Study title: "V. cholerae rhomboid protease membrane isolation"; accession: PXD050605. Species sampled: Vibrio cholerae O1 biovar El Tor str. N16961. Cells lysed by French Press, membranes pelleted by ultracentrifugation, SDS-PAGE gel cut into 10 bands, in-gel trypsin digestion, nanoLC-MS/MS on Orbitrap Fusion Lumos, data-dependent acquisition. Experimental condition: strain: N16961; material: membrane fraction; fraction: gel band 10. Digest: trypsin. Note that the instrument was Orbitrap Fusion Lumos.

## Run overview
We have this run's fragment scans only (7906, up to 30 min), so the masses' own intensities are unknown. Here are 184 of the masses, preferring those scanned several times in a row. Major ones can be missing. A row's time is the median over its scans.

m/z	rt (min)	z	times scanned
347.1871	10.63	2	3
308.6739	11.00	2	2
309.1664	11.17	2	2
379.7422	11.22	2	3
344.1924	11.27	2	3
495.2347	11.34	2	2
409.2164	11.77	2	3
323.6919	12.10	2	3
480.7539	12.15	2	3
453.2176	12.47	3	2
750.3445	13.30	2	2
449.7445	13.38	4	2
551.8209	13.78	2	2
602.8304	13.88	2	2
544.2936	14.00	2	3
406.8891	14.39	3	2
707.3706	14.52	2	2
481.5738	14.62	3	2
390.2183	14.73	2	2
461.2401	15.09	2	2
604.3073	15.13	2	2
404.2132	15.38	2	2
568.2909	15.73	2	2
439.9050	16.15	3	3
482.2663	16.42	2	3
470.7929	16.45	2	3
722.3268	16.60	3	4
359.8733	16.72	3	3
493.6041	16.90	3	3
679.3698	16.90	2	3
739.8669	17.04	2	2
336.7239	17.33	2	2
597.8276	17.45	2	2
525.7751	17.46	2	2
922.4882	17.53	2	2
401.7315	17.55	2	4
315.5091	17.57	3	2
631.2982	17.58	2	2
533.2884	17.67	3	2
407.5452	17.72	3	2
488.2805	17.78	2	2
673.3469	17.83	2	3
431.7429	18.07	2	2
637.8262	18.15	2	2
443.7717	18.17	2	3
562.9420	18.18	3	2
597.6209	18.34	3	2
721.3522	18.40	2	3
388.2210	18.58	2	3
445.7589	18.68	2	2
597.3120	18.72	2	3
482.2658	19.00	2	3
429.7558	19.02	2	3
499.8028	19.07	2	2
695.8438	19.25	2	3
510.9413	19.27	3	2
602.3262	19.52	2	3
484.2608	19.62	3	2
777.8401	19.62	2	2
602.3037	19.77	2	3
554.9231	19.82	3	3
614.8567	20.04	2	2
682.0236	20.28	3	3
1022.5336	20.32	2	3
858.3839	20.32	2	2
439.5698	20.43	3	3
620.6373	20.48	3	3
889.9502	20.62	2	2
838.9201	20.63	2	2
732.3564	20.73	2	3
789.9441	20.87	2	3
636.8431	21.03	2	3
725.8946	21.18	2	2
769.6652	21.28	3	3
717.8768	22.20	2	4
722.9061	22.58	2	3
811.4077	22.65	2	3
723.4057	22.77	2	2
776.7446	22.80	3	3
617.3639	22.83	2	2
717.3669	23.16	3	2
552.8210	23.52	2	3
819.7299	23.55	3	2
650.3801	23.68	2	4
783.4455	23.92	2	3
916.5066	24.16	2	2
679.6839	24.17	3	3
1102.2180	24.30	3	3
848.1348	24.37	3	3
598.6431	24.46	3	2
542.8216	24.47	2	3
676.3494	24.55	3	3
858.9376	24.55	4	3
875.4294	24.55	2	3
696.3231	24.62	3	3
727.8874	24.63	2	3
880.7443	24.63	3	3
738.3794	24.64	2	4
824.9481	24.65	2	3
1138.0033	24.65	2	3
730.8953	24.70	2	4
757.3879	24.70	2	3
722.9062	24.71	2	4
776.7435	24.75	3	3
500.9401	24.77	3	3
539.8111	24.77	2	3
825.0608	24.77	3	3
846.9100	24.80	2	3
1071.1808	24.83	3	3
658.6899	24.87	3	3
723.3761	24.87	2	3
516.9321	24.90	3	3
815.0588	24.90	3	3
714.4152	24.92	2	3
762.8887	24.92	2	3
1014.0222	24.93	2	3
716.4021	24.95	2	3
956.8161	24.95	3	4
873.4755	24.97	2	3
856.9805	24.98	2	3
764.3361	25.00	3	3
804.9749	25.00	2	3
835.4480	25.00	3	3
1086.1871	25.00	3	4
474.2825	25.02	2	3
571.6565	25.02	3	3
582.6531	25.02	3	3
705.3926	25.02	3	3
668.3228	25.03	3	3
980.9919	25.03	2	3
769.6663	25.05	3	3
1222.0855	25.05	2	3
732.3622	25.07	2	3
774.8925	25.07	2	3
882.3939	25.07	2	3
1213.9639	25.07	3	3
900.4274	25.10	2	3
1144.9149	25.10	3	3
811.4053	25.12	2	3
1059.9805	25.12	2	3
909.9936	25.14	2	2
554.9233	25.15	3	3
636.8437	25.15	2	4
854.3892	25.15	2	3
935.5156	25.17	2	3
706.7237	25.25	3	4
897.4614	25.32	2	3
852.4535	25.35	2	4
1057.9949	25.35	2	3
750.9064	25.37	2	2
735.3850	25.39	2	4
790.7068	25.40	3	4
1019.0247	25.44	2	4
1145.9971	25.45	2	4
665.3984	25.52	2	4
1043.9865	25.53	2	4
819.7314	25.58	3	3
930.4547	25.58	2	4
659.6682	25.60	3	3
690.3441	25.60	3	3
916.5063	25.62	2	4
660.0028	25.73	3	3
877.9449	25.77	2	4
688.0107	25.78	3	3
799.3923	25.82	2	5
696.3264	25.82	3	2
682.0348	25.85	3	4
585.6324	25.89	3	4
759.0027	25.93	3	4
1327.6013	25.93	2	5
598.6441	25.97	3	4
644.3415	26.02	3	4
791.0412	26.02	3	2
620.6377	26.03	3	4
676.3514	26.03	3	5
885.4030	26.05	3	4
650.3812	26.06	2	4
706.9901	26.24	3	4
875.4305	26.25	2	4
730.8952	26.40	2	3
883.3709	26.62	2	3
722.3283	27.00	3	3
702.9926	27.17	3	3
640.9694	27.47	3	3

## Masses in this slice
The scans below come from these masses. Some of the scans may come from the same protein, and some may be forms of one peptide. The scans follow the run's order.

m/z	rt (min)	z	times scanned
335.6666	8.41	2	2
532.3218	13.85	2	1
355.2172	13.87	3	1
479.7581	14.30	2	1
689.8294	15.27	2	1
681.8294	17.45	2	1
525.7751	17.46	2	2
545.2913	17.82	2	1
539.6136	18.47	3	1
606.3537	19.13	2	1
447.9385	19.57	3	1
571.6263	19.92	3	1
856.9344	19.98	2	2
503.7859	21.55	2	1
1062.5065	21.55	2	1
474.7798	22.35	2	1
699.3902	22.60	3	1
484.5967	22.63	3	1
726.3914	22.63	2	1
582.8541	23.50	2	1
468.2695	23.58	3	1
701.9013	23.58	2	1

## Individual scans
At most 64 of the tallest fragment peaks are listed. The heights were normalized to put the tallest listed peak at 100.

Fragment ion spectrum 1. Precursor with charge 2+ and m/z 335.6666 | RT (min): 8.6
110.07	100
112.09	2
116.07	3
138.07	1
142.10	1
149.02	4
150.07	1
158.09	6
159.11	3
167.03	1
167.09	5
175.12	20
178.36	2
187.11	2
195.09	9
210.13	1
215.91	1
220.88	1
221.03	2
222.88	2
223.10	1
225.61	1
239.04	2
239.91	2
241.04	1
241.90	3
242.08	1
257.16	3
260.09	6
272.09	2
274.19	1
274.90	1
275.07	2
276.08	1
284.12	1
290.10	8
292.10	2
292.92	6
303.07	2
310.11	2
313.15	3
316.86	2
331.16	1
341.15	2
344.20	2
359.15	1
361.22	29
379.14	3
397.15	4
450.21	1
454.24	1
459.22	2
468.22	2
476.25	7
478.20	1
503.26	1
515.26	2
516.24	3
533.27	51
Leading candidate: unidentified

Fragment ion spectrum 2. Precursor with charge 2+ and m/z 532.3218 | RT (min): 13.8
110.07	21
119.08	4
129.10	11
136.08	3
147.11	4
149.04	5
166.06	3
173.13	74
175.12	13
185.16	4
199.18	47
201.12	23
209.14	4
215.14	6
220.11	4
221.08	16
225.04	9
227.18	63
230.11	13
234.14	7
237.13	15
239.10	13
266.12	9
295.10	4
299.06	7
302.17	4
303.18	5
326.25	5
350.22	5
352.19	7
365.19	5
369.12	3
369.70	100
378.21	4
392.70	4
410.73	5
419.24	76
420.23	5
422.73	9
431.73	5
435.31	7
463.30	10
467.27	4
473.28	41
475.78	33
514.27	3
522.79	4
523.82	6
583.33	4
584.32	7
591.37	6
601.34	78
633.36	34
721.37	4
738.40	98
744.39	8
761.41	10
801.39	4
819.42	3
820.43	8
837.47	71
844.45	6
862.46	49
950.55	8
Leading candidate: ILVHQGLQR (almost certain, 99%)
From: Single-stranded-DNA-specific exonuclease RecJ (VC_2417, Q9KPF1)
Labelled peaks: y(6)(2+) = 369.70 | y(6) = 738.40 | y(5) = 601.34 | y(7)(2+) = 419.24 | y(7) = 837.47 | b(2) = 227.18 | a(2) = 199.18 | y(4) = 473.28 | y(8)(2+) = 475.78 | H immonium = 110.07 | int VH = 237.13 | y(1) = 175.12 | b(4) = 463.30 | int HQ = 266.12 | y(8) = 950.55 | a(4) = 435.31 | y(5)-NH3 = 584.32 | b(5) = 591.37 | int VHQ = 365.19 | int LVH = 350.22 | y(7)-NH3(2+) = 410.73 | y(2) = 303.18 | b(3) = 326.25 | int VH-CO = 209.14 | y(6)-NH3 = 721.37 | y(8)-NH3(2+) = 467.27
Apparently also in the isolation window: SITQTIGQSK (2+), giving y(1) = 147.11 | b(2) = 201.12 | y(2) = 234.14 | b(3) = 302.17 | y(6) = 633.36 | y(7) = 761.41 | y(8) = 862.46

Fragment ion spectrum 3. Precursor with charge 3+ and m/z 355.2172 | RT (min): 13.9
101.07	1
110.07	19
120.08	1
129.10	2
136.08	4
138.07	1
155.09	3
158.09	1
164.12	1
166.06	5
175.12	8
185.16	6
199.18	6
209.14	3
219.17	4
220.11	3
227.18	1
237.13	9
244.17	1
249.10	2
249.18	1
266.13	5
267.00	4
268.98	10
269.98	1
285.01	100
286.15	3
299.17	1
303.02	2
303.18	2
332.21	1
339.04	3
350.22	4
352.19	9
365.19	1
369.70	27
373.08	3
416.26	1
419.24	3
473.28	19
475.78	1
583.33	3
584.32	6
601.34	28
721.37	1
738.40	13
The same neutral mass as scan 2, at another charge and at about the same time. The peaks in common include that scan's y(1), y(2), y(4), y(5), y(6), y(6)(2+), y(7)(2+) and y(8)(2+).
Leading candidate: ILVHQGLQR (almost certain, 99%)
From: Single-stranded-DNA-specific exonuclease RecJ (VC_2417, Q9KPF1)
Labelled peaks: y(5) = 601.34 | y(6)(2+) = 369.70 | H immonium = 110.07 | y(4) = 473.28 | y(6) = 738.40 | int VH = 237.13 | y(1) = 175.12 | y(5)-NH3 = 584.32 | a(2) = 199.18 | int HQ = 266.13 | int LVH = 350.22 | y(7)(2+) = 419.24 | int VH-CO = 209.14 | y(2)-NH3 = 286.15 | y(2) = 303.18 | int VHQ = 365.19 | y(1)-NH3 = 158.09 | y(8)(2+) = 475.78 | int QGL = 299.17 | Q immonium = 101.07 | y(3) = 416.26 | b(2) = 227.18 | y(6)-NH3 = 721.37

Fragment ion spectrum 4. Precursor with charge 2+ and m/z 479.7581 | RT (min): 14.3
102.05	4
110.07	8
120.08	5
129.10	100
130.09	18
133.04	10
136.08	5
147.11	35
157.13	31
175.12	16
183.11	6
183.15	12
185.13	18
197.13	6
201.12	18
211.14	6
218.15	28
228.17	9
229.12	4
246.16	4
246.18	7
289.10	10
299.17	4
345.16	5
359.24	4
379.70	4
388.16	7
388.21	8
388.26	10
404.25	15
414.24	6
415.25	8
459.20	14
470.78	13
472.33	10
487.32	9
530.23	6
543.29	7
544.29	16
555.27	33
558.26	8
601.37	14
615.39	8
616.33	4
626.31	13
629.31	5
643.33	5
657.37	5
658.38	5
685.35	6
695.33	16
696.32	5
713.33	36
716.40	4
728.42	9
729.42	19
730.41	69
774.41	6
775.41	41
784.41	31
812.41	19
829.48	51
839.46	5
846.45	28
Leading candidate: RWPDASVK (almost certain, 99%)
From: Single-stranded-DNA-specific exonuclease RecJ (VC_2417, Q9KPF1)
Labelled peaks: y(1)-H2O = 129.10 | b(6) = 713.33 | y(1) = 147.11 | b(4) = 555.27 | a(7) = 784.41 | b(7) = 812.41 | y(1)-NH3 = 130.09 | b(6)-H2O = 695.33 | y(4) = 404.25 | b(5) = 626.31 | y(2)-H2O = 228.17 | y(2) = 246.18 | y(6) = 616.33

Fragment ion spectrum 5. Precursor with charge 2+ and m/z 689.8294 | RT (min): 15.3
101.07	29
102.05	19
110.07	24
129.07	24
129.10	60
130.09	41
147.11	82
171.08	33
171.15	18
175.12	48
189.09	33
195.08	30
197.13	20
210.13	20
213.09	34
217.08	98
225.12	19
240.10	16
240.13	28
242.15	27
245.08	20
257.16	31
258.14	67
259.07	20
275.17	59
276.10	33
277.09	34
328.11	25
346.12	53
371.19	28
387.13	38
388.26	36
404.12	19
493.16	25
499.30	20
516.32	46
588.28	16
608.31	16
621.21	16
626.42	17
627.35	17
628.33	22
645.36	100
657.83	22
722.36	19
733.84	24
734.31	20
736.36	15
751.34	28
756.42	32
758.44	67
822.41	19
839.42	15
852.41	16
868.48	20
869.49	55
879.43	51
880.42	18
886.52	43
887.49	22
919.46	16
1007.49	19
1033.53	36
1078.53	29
Leading candidate: TDEM(ox)QLEQIQK (almost certain, 99%)
From: Acetolactate synthase small subunit (VC_2482, Q9KP91)
Labelled peaks: y(5) = 645.36 | b(2) = 217.08 | y(1) = 147.11 | y(6) = 758.44 | y(2)-NH3 = 258.14 | y(1)-H2O = 129.10 | y(2) = 275.17 | y(7)-NH3 = 869.49 | b(3) = 346.12 | y(4) = 516.32 | y(1)-NH3 = 130.09 | y(8) = 1033.53 | y(3) = 388.26 | int EM(ox) = 277.09 | a(2) = 189.09 | int M(ox)Q = 276.10 | y(2)-H2O = 257.16 | Q immonium = 101.07 | int QLE = 371.19 | int QL = 242.15 | b(4) = 493.16 | b(3)-H2O = 328.11 | precursor-CH4SO(2+) = 657.83 | y(5)-NH3 = 628.33 | int EM(ox)-H2O = 259.07 | int DE = 245.08 | b(6) = 734.31 | y(7)-H2O = 868.48 | E immonium = 102.05 | y(5)-H2O = 627.35 | b(5) = 621.21

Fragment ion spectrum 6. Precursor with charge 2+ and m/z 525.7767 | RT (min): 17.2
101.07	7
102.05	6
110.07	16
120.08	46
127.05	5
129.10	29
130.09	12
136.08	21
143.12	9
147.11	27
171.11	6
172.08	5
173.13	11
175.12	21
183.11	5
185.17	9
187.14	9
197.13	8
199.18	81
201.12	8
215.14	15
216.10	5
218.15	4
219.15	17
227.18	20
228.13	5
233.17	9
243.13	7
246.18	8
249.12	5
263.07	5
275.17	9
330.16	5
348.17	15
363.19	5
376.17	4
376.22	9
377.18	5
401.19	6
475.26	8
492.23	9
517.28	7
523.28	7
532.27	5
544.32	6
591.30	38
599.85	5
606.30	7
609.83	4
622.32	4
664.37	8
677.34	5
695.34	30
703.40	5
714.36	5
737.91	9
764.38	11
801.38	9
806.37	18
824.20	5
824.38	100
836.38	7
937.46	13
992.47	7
Leading candidate: LIEGDFTGAK (almost certain, 99%)
From: HTH tetR-type domain-containing protein (VC_A0586, Q9KM03)
Labelled peaks: y(8) = 824.38 | a(2) = 199.18 | F immonium = 120.08 | y(7) = 695.34 | y(1)-H2O = 129.10 | y(1) = 147.11 | b(2) = 227.18 | y(8)-H2O = 806.37 | y(7)(2+) = 348.17 | int IE-CO = 215.14 | y(9) = 937.46 | y(1)-NH3 = 130.09 | y(3) = 275.17 | y(4) = 376.22 | y(2)-NH3 = 201.12 | y(5) = 523.28 | int IE = 243.13 | E immonium = 102.05 | int FT = 249.12 | y(2) = 218.15

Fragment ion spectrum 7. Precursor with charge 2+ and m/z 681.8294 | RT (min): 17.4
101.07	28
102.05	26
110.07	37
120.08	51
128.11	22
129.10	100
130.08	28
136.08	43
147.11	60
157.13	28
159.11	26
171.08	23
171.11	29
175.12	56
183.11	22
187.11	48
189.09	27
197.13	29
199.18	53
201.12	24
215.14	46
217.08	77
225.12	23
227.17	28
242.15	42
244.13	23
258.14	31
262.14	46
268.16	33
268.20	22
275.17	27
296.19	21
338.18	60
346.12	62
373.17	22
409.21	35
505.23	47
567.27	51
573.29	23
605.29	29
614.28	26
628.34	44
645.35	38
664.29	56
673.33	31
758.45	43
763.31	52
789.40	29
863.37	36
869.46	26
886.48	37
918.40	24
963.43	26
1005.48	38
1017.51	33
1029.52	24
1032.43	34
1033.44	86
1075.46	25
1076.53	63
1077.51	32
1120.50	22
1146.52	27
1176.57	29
Compared with scan 5, this peptide measures about 16.00 Da lighter. Shared peaks include that scan's b(2), b(3), y(1), y(2), y(5) and y(6).
Leading candidate: TDEMQLEQIQK (almost certain, 99%)
From: Acetolactate synthase small subunit (VC_2482, Q9KP91)
Labelled peaks: y(1)-H2O = 129.10 | b(2) = 217.08 | b(3) = 346.12 | y(1) = 147.11 | y(5)-NH3 = 628.34 | y(6) = 758.45 | y(5) = 645.35 | y(2)-NH3 = 258.14 | Q immonium = 101.07 | y(1)-NH3 = 130.08 | y(2) = 275.17 | a(2) = 189.09 | y(7)-NH3 = 869.46 | E immonium = 102.05

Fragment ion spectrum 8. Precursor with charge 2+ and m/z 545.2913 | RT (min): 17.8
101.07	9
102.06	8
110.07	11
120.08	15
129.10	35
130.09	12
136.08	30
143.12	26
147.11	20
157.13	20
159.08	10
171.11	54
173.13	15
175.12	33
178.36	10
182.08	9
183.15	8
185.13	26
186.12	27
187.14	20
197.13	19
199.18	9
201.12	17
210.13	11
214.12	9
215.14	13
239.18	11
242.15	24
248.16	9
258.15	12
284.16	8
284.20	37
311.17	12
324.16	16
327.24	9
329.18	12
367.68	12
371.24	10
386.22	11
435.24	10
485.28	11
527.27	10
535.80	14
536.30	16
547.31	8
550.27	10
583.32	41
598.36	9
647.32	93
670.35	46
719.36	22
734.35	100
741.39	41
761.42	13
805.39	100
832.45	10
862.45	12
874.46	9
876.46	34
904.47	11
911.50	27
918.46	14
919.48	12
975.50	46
Leading candidate: IGLASPDM(ox)IR as its M+1 isotope (highly likely, 90%)
From: DNA-directed RNA polymerase subunit beta' (rpoC, Q9KV29)
Labelled peaks: y(7) = 805.39 | y(6) = 734.35 | y(5) = 647.32 | b(2) = 171.11 | y(9) = 975.50 | y(6)-CH4SO = 670.35 | y(5)-CH4SO = 583.32 | y(7)-CH4SO = 741.39 | b(3) = 284.20 | y(1) = 175.12 | y(9)-CH4SO = 911.50 | a(2) = 143.12 | int LA = 185.13 | int GLA = 242.15 | int LA-CO = 157.13 | y(5)(2+) = 324.16 | int GLAS = 329.18 | y(6)(2+) = 367.68 | y(3) = 435.24 | y(4) = 550.27 | int AS = 159.08 | y(3)-CH4SO = 371.24

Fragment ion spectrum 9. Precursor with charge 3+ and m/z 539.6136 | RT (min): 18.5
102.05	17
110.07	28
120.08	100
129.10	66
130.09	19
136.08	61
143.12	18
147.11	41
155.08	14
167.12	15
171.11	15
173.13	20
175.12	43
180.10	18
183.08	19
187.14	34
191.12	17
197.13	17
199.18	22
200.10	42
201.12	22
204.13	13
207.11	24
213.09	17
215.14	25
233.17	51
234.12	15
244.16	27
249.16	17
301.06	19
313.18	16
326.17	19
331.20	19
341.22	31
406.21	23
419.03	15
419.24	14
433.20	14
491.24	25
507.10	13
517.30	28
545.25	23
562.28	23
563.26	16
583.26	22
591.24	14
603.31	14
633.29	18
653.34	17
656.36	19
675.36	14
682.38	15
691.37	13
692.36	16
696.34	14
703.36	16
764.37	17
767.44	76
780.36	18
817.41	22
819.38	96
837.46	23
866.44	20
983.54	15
Leading candidate: YHRPVIAFAEGGDGK (highly likely, 90%)
From: Single-stranded-DNA-specific exonuclease RecJ (VC_2417, Q9KPF1)
Labelled peaks: F immonium = 120.08 | y(1)-H2O = 129.10 | Y immonium = 136.08 | y(1) = 147.11 | H immonium = 110.07 | b(7) = 837.46 | y(1)-NH3 = 130.09 | y(7) = 633.29 | y(8) = 780.36 | b(5) = 653.34 | E immonium = 102.05 | b(7)(2+) = 419.24 | y(5) = 433.20 | y(2) = 204.13

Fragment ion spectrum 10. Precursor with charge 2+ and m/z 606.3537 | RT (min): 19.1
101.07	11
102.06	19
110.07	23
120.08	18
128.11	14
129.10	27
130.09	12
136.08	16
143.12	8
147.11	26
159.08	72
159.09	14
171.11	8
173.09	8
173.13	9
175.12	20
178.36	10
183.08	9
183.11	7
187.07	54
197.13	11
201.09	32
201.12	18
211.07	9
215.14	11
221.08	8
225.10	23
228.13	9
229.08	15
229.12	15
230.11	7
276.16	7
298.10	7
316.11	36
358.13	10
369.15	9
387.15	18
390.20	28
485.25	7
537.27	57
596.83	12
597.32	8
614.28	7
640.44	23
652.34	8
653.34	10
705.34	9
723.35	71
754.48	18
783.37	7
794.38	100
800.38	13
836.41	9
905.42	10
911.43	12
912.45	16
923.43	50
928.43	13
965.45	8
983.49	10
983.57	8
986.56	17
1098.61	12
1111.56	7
Leading candidate: IDTQNPGIILK (highly likely, 90%)
From: Single-stranded-DNA-specific exonuclease RecJ (VC_2417, Q9KPF1)
Labelled peaks: y(1)-H2O = 129.10 | y(1) = 147.11 | y(6) = 640.44 | a(2) = 201.12 | y(7) = 754.48 | b(2) = 229.12 | y(1)-NH3 = 130.09 | y(10) = 1098.61 | Q immonium = 101.07

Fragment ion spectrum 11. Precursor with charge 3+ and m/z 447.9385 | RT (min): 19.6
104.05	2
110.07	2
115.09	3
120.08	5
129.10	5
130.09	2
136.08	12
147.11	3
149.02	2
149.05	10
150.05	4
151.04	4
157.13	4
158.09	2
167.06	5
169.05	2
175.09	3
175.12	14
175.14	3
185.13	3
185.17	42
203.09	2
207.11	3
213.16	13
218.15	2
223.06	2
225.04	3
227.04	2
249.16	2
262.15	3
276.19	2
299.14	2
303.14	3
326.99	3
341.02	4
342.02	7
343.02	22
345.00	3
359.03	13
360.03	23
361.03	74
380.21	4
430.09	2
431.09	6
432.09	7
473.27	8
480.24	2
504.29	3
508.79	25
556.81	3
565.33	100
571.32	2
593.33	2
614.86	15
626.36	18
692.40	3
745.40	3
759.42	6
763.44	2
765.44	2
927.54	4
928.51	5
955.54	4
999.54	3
Leading candidate: LVLAYRPGSPLR (almost certain, 99%)
From: Transcriptional regulator, LysR family (VC_2636, Q9KNU4)
Labelled peaks: y(10)(2+) = 565.33 | a(2) = 185.17 | y(9)(2+) = 508.79 | y(6) = 626.36 | y(11)(2+) = 614.86 | y(1) = 175.12 | b(2) = 213.16 | Y immonium = 136.08 | y(8)(2+) = 473.27 | int LA-CO = 157.13 | int LA = 185.13 | int LAYR = 504.29 | y(10)-NH3(2+) = 556.81 | y(9)-NH3 = 999.54 | y(1)-NH3 = 158.09

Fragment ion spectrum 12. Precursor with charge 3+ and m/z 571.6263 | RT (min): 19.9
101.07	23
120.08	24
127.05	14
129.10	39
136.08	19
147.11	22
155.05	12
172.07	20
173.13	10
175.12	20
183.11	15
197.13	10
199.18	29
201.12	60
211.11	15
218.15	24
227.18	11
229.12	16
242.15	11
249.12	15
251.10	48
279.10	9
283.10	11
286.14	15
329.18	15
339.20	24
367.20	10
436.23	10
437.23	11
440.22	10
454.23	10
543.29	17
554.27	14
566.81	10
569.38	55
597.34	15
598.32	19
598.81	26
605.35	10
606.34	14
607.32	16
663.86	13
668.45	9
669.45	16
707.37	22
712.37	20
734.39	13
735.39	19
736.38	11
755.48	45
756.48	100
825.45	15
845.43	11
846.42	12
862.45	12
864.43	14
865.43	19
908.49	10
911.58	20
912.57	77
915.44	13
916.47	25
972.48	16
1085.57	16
Leading candidate: GNQSLQLM(ox)IDHLEAK (almost certain, 99%)
From: Single-stranded-DNA-specific exonuclease RecJ (VC_2417, Q9KPF1)
Labelled peaks: y(2)-NH3 = 201.12 | y(1)-H2O = 129.10 | y(10)-NH3(2+) = 598.81 | y(2) = 218.15 | Q immonium = 101.07 | y(12)(2+) = 707.37 | y(1) = 147.11 | b(2) = 172.07 | y(6) = 712.37 | y(10)-H2O(2+) = 598.32 | y(9)(2+) = 543.29 | y(8) = 972.48 | y(9) = 1085.57 | y(10)(2+) = 607.32 | y(7) = 825.45 | y(3)-H2O = 329.18 | y(5) = 597.34 | y(11)(2+) = 663.86 | b(2)-NH3 = 155.05 | b(3)-NH3 = 283.10 | y(8)-CH4SO = 908.49

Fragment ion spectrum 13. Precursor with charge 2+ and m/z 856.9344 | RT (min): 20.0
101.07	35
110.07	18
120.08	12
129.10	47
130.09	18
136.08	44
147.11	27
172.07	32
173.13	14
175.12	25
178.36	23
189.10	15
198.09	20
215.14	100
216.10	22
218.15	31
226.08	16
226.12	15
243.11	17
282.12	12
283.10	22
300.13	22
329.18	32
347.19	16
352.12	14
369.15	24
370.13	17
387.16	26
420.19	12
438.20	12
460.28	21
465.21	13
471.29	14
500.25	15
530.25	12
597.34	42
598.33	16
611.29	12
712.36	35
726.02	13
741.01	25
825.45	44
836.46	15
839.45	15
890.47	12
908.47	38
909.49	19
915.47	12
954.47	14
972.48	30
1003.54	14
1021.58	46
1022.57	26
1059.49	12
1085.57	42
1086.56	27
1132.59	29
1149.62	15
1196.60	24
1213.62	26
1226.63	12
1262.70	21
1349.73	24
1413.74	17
The same neutral mass as scan 12, in a different charge state and at about the same time. The peaks in common include that scan's b(2), y(1), y(2), y(5), y(6), y(7), y(8) and y(9).
Leading candidate: GNQSLQLM(ox)IDHLEAK (almost certain, 99%)
From: Single-stranded-DNA-specific exonuclease RecJ (VC_2417, Q9KPF1)
Labelled peaks: y(1)-H2O = 129.10 | y(7) = 825.45 | y(9) = 1085.57 | y(5) = 597.34 | Q immonium = 101.07 | y(6) = 712.36 | b(2) = 172.07 | y(3)-H2O = 329.18 | y(2) = 218.15 | y(8) = 972.48 | y(1) = 147.11 | b(4) = 387.16 | y(10) = 1213.62 | y(12)-CH4SO = 1349.73 | y(10)-NH3 = 1196.60 | b(4)-H2O = 369.15 | b(3)-NH3 = 283.10 | int QS = 216.10 | b(3) = 300.13 | y(4) = 460.28 | y(11)-CH4SO = 1262.70 | int QS-H2O = 198.09 | y(1)-NH3 = 130.09 | H immonium = 110.07 | y(12) = 1413.74 | int NQ = 243.11 | b(4)-NH3 = 370.13 | y(3) = 347.19 | b(5) = 500.25 | y(8)-H2O = 954.47 | b(3)-H2O = 282.12

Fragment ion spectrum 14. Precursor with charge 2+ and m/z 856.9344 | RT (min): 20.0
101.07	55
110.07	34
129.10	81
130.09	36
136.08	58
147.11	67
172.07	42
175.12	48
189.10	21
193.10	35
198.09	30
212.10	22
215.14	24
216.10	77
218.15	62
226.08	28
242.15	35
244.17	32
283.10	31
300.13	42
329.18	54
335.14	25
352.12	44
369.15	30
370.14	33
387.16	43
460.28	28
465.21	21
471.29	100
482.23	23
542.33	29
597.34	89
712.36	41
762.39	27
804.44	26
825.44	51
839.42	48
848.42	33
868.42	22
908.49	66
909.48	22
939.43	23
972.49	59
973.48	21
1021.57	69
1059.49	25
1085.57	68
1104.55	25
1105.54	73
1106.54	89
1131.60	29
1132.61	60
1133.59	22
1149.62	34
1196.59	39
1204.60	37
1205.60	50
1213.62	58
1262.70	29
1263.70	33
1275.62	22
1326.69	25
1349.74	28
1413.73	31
The same precursor as scan 13 and at about the same time. Shared peaks include scan 13's y(4), y(5), y(6), y(7), y(8), y(9), y(10) and y(12).
Leading candidate: GNQSLQLM(ox)IDHLEAK (almost certain, 99%)
From: Single-stranded-DNA-specific exonuclease RecJ (VC_2417, Q9KPF1)
Labelled peaks: y(5) = 597.34 | y(1)-H2O = 129.10 | y(9)-CH4SO = 1021.57 | y(9) = 1085.57 | y(1) = 147.11 | y(2) = 218.15 | y(8) = 972.49 | y(10) = 1213.62 | Q immonium = 101.07 | y(3)-H2O = 329.18 | y(7) = 825.44 | b(4) = 387.16 | b(3) = 300.13 | b(2) = 172.07 | y(6) = 712.36 | y(10)-NH3 = 1196.59 | y(1)-NH3 = 130.09 | y(10)-CH4SO = 1149.62 | H immonium = 110.07 | y(11)-CH4SO 13C = 1263.70 | precursor-NH3(2+) = 848.42 | b(4)-NH3 = 370.14 | y(12) = 1413.73 | b(3)-NH3 = 283.10 | b(4)-H2O = 369.15 | y(11)-CH4SO = 1262.70 | y(4) = 460.28 | y(12)-CH4SO = 1349.74 | y(13)-H2O(2+) = 762.39 | y(11) = 1326.69 | b(5)-H2O = 482.23

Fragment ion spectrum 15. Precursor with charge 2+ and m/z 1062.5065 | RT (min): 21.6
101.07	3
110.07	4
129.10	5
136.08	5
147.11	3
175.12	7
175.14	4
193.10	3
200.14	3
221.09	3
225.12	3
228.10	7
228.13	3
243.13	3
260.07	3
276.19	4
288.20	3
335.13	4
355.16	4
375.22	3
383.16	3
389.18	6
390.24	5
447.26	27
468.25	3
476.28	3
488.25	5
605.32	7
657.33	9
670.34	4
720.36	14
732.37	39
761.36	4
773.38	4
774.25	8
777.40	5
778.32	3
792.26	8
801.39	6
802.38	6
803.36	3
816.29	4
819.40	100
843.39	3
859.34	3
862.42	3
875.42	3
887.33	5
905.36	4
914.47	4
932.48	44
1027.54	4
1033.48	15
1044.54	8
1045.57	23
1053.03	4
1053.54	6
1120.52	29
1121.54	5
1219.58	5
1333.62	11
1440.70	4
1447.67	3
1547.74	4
Leading candidate: GYNIETLNVSPTDDETLSR (almost certain, 99%)
From: Acetolactate synthase small subunit (VC_2482, Q9KP91)
Labelled peaks: y(10) = 1120.52 | y(9) = 1033.48 | y(6) = 720.36 | y(12) = 1333.62 | y(5) = 605.32 | y(1) = 175.12 | y(11) = 1219.58 | Y immonium = 136.08 | y(14) = 1547.74 | b(3) = 335.13 | b(7)-H2O = 773.38 | b(2) = 221.09 | a(2) = 193.10 | y(4) = 476.28

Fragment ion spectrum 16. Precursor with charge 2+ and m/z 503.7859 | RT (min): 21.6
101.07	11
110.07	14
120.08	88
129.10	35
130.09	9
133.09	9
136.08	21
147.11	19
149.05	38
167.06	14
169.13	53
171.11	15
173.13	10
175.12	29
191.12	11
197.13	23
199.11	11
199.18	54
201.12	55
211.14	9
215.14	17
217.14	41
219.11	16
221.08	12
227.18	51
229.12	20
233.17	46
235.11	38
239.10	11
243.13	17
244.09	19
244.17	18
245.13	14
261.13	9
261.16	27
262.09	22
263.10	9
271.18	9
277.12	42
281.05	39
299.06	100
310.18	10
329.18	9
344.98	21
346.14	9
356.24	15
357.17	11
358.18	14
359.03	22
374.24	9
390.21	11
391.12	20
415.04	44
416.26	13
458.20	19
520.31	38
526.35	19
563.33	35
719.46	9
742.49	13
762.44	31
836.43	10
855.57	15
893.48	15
Leading candidate: LMLEPLYK (highly likely, 90%)
From: Single-stranded-DNA-specific exonuclease RecJ (VC_2417, Q9KPF1)
Labelled peaks: a(2) = 217.14 | y(4) = 520.31 | y(1)-H2O = 129.10 | y(6) = 762.44 | Y immonium = 136.08 | y(1) = 147.11 | y(7) = 893.48 | b(2) = 245.13 | y(2) = 310.18 | y(1)-NH3 = 130.09

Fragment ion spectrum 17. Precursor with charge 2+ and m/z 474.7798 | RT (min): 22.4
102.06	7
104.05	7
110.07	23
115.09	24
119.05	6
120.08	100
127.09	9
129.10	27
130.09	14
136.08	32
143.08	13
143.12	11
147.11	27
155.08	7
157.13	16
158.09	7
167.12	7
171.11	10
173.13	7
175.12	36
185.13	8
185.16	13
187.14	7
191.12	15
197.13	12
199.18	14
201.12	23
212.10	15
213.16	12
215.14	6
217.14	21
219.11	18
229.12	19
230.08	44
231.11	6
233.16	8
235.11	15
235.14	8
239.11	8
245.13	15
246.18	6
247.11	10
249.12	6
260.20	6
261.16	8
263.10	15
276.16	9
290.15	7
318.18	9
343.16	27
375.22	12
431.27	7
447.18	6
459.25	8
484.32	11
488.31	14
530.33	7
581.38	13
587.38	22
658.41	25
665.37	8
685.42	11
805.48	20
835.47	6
Leading candidate: AAFAVLVEK as its M+1 isotope (highly likely, 90%)
From: Large ribosomal subunit protein bL20 (rplT, P0A479)
Labelled peaks: F immonium = 120.08 | y(1)-H2O = 129.10 | y(1) = 147.11 | y(6) = 658.41 | a(2) = 115.09 | y(5) = 587.38 | y(7) = 805.48 | y(1)-NH3 = 130.09 | y(4) = 488.31 | b(2) = 143.08 | y(3) = 375.22 | y(2) = 276.16 | int FAV = 318.18 | b(3) = 290.15 | E immonium = 102.06 | int FAVL = 431.27

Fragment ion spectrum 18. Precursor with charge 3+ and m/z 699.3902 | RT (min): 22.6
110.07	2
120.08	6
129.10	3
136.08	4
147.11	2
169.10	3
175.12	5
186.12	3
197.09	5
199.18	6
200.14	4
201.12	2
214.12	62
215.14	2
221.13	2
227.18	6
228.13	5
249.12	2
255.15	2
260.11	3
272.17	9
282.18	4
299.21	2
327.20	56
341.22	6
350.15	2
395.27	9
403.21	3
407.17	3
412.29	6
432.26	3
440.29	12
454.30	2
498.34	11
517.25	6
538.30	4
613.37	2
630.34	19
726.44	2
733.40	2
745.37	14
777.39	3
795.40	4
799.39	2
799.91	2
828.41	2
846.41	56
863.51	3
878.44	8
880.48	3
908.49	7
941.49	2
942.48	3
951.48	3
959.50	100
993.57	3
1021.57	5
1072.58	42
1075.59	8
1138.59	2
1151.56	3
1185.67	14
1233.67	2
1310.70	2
Leading candidate: RPEPDLSLLPDHIDPLLR (highly likely, 90%)
From: Single-stranded-DNA-specific exonuclease RecJ (VC_2417, Q9KPF1)
Labelled peaks: y(4) = 498.34 | y(9) = 1075.59 | b(8) = 908.49 | b(9) = 1021.57 | y(1) = 175.12 | b(7) = 795.40 | y(9)(2+) = 538.30 | a(9) = 993.57 | a(8) = 880.48 | y(7)(2+) = 432.26 | b(7)-H2O = 777.39 | y(7) = 863.51 | H immonium = 110.07 | b(14)(2+) = 799.91 | b(13)-H2O(2+) = 733.40 | b(11) = 1233.67 | y(5) = 613.37 | y(6) = 726.44

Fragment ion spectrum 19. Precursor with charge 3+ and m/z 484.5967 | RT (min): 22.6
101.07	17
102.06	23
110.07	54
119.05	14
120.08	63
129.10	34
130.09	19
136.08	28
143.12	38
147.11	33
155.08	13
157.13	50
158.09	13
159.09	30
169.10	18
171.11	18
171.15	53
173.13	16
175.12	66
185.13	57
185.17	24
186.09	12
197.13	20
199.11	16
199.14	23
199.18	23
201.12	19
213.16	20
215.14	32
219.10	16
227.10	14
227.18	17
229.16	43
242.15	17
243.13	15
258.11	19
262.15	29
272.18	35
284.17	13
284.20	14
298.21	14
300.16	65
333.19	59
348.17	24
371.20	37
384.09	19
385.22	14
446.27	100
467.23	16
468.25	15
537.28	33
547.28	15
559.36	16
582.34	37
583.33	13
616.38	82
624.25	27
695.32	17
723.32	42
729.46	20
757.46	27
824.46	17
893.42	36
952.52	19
Leading candidate: DWHQGVIGILASR (almost certain, 99%)
From: Single-stranded-DNA-specific exonuclease RecJ (VC_2417, Q9KPF1)
Labelled peaks: y(4) = 446.27 | y(6) = 616.38 | y(1) = 175.12 | y(3) = 333.19 | H immonium = 110.07 | b(6) = 723.32 | b(8) = 893.42 | W immonium = 159.09 | y(2) = 262.15 | b(5) = 624.25 | y(7) = 729.46 | Q immonium = 101.07 | a(6) = 695.32 | y(5) = 559.36 | int IGI = 284.20 | int ILA = 298.21 | y(1)-NH3 = 158.09

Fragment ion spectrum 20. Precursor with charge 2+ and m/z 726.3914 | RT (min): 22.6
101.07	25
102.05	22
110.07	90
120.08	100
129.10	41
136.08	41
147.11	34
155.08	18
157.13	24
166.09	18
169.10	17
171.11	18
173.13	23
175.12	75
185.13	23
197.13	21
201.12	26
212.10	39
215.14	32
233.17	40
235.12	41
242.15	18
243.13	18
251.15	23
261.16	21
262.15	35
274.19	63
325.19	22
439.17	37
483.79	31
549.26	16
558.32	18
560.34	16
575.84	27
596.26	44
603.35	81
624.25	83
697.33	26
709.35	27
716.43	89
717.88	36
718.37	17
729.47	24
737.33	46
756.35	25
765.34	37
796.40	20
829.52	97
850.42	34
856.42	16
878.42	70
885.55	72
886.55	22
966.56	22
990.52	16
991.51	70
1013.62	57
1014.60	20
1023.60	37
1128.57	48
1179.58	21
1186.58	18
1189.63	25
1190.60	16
Same neutral mass as scan 19, at another charge and at about the same time. The peaks in common include that scan's b(5), y(1), y(2) and y(7).
Leading candidate: DWHQGVIGILASR (almost certain, 99%)
From: Single-stranded-DNA-specific exonuclease RecJ (VC_2417, Q9KPF1)
Labelled peaks: H immonium = 110.07 | b(5) = 624.25 | y(1) = 175.12 | y(9) = 885.55 | y(10) = 1013.62 | a(5) = 596.26 | b(3) = 439.17 | precursor-NH3(2+) = 717.88 | y(2) = 262.15 | y(11)(2+) = 575.84 | Q immonium = 101.07 | y(7) = 729.47

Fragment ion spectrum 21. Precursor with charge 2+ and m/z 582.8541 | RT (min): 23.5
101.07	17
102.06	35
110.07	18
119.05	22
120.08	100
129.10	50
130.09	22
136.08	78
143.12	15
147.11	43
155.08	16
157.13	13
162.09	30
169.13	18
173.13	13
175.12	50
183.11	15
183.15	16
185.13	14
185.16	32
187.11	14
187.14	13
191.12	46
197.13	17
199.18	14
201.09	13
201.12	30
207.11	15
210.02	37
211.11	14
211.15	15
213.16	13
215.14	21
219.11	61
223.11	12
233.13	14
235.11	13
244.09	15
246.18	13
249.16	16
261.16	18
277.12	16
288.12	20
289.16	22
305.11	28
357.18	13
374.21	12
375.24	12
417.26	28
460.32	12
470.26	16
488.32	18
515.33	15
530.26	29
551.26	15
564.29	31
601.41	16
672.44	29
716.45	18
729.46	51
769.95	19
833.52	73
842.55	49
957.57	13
Leading candidate: AFLPYISIIK (highly likely, 90%)
From: Histidine kinase (VC_1851, Q9KQZ6)
Labelled peaks: F immonium = 120.08 | Y immonium = 136.08 | y(7) = 833.52 | b(2) = 219.11 | y(1)-H2O = 129.10 | a(2) = 191.12 | y(1) = 147.11 | y(7)(2+) = 417.26 | y(1)-NH3 = 130.09 | int LPY = 374.21 | y(4) = 460.32

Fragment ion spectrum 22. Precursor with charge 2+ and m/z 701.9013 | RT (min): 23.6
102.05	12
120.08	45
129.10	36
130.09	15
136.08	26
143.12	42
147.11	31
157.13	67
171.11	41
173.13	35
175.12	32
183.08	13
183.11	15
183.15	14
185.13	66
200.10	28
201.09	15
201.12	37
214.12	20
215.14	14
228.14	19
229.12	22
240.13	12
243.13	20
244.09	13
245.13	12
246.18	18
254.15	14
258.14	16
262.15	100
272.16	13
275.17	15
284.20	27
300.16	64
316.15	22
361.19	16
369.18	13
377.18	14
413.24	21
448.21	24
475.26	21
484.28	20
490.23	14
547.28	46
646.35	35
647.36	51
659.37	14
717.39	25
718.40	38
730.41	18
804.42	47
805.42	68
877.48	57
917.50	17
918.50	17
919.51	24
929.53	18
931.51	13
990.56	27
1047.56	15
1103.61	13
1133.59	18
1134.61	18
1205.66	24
Leading candidate: AVELLFAAIAEQK (almost certain, 99%)
From: Single-stranded-DNA-specific exonuclease RecJ (VC_2417, Q9KPF1)
Labelled peaks: b(3) = 300.16 | y(8) = 877.48 | F immonium = 120.08 | a(2) = 143.12 | b(2) = 171.11 | y(1)-H2O = 129.10 | y(1) = 147.11 | y(9) = 990.56 | b(4) = 413.24 | y(4) = 475.26 | y(7) = 730.41 | y(2)-NH3 = 258.14 | y(2) = 275.17 | y(1)-NH3 = 130.09 | y(6) = 659.37 | a(3) = 272.16 | E immonium = 102.05
Apparently also in the isolation window: AIVAEVNEAASGALSAVVADSR (3+), giving y(1) = 175.12 | b(2) = 185.13 | y(2) = 262.15 | b(3) = 284.20 | y(3) = 377.18 | y(4) = 448.21 | b(5) = 484.28 | y(5) = 547.28 | y(6) = 646.35 | y(7) = 717.39 | y(8) = 804.42 | y(9) = 917.50

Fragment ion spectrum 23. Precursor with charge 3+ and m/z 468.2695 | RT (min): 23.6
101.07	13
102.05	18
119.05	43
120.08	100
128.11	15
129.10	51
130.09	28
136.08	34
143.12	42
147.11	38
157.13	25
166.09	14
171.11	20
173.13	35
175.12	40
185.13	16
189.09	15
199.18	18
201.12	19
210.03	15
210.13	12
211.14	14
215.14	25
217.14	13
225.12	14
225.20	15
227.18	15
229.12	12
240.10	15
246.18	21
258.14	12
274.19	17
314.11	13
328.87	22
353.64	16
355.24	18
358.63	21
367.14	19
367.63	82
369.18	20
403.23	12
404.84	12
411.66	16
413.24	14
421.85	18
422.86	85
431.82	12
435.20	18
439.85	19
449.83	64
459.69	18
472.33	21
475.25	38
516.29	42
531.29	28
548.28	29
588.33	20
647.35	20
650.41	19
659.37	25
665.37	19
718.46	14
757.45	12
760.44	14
The same neutral mass as scan 22, in a different charge state and at about the same time. The peaks in common include that scan's b(2), b(4), y(1), y(4) and y(6).
Leading candidate: AVELLFAAIAEQK (almost certain, 99%)
From: Single-stranded-DNA-specific exonuclease RecJ (VC_2417, Q9KPF1)
Labelled peaks: F immonium = 120.08 | y(1)-H2O = 129.10 | a(2) = 143.12 | y(1) = 147.11 | y(4) = 475.25 | y(1)-NH3 = 130.09 | y(6) = 659.37 | y(5) = 588.33 | b(2) = 171.11 | E immonium = 102.05 | b(4) = 413.24 | Q immonium = 101.07 | int LFAA = 403.23 | y(2)-NH3 = 258.14

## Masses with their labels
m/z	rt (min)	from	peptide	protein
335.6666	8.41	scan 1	no label	-
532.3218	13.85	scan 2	ILVHQGLQR	Single-stranded-DNA-specific exonuclease RecJ (Q9KPF1)
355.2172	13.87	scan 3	ILVHQGLQR	Single-stranded-DNA-specific exonuclease RecJ (Q9KPF1)
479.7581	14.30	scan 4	RWPDASVK	Single-stranded-DNA-specific exonuclease RecJ (Q9KPF1)
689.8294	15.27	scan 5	TDEM(ox)QLEQIQK	Acetolactate synthase small subunit (Q9KP91)
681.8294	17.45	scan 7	TDEMQLEQIQK	Acetolactate synthase small subunit (Q9KP91)
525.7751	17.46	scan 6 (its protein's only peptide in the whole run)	LIEGDFTGAK	HTH tetR-type domain-containing protein (Q9KM03) (rests on one peptide)
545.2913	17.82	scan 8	IGLASPDM(ox)IR as its M+1 isotope	rpoC
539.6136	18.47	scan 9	YHRPVIAFAEGGDGK	Single-stranded-DNA-specific exonuclease RecJ (Q9KPF1)
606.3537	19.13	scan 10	IDTQNPGIILK	Single-stranded-DNA-specific exonuclease RecJ (Q9KPF1)
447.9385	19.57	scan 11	LVLAYRPGSPLR	Transcriptional regulator, LysR family (Q9KNU4)
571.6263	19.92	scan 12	GNQSLQLM(ox)IDHLEAK	Single-stranded-DNA-specific exonuclease RecJ (Q9KPF1)
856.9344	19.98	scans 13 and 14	GNQSLQLM(ox)IDHLEAK	Single-stranded-DNA-specific exonuclease RecJ (Q9KPF1)
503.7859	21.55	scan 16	LMLEPLYK	Single-stranded-DNA-specific exonuclease RecJ (Q9KPF1)
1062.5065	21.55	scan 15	GYNIETLNVSPTDDETLSR	Acetolactate synthase small subunit (Q9KP91)
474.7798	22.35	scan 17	AAFAVLVEK as its M+1 isotope	rplT
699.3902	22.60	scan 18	RPEPDLSLLPDHIDPLLR	Single-stranded-DNA-specific exonuclease RecJ (Q9KPF1)
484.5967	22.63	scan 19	DWHQGVIGILASR	Single-stranded-DNA-specific exonuclease RecJ (Q9KPF1)
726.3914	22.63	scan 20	DWHQGVIGILASR	Single-stranded-DNA-specific exonuclease RecJ (Q9KPF1)
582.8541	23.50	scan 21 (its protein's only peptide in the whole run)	AFLPYISIIK	Histidine kinase (Q9KQZ6) (rests on one peptide)
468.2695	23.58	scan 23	AVELLFAAIAEQK	Single-stranded-DNA-specific exonuclease RecJ (Q9KPF1)
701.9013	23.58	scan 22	AVELLFAAIAEQK	Single-stranded-DNA-specific exonuclease RecJ (Q9KPF1)

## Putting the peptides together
- Scans 2, 3, 4, 9, 10, 12, 13, 14, 16, 18, 19, 20, 22 and 23: 9 peptides of Single-stranded-DNA-specific exonuclease RecJ (VC_2417, Q9KPF1). These scans cover residues 12-29, 62-74, 248-256, 367-379, 384-398, 418-428, 522-529, 548-555 and 570-584 of its 584 residues.
- Scans 5, 7 and 15: 2 peptides of Acetolactate synthase small subunit (VC_2482, Q9KP91). These scans cover residues 27-45 and 52-62 of its 164 residues.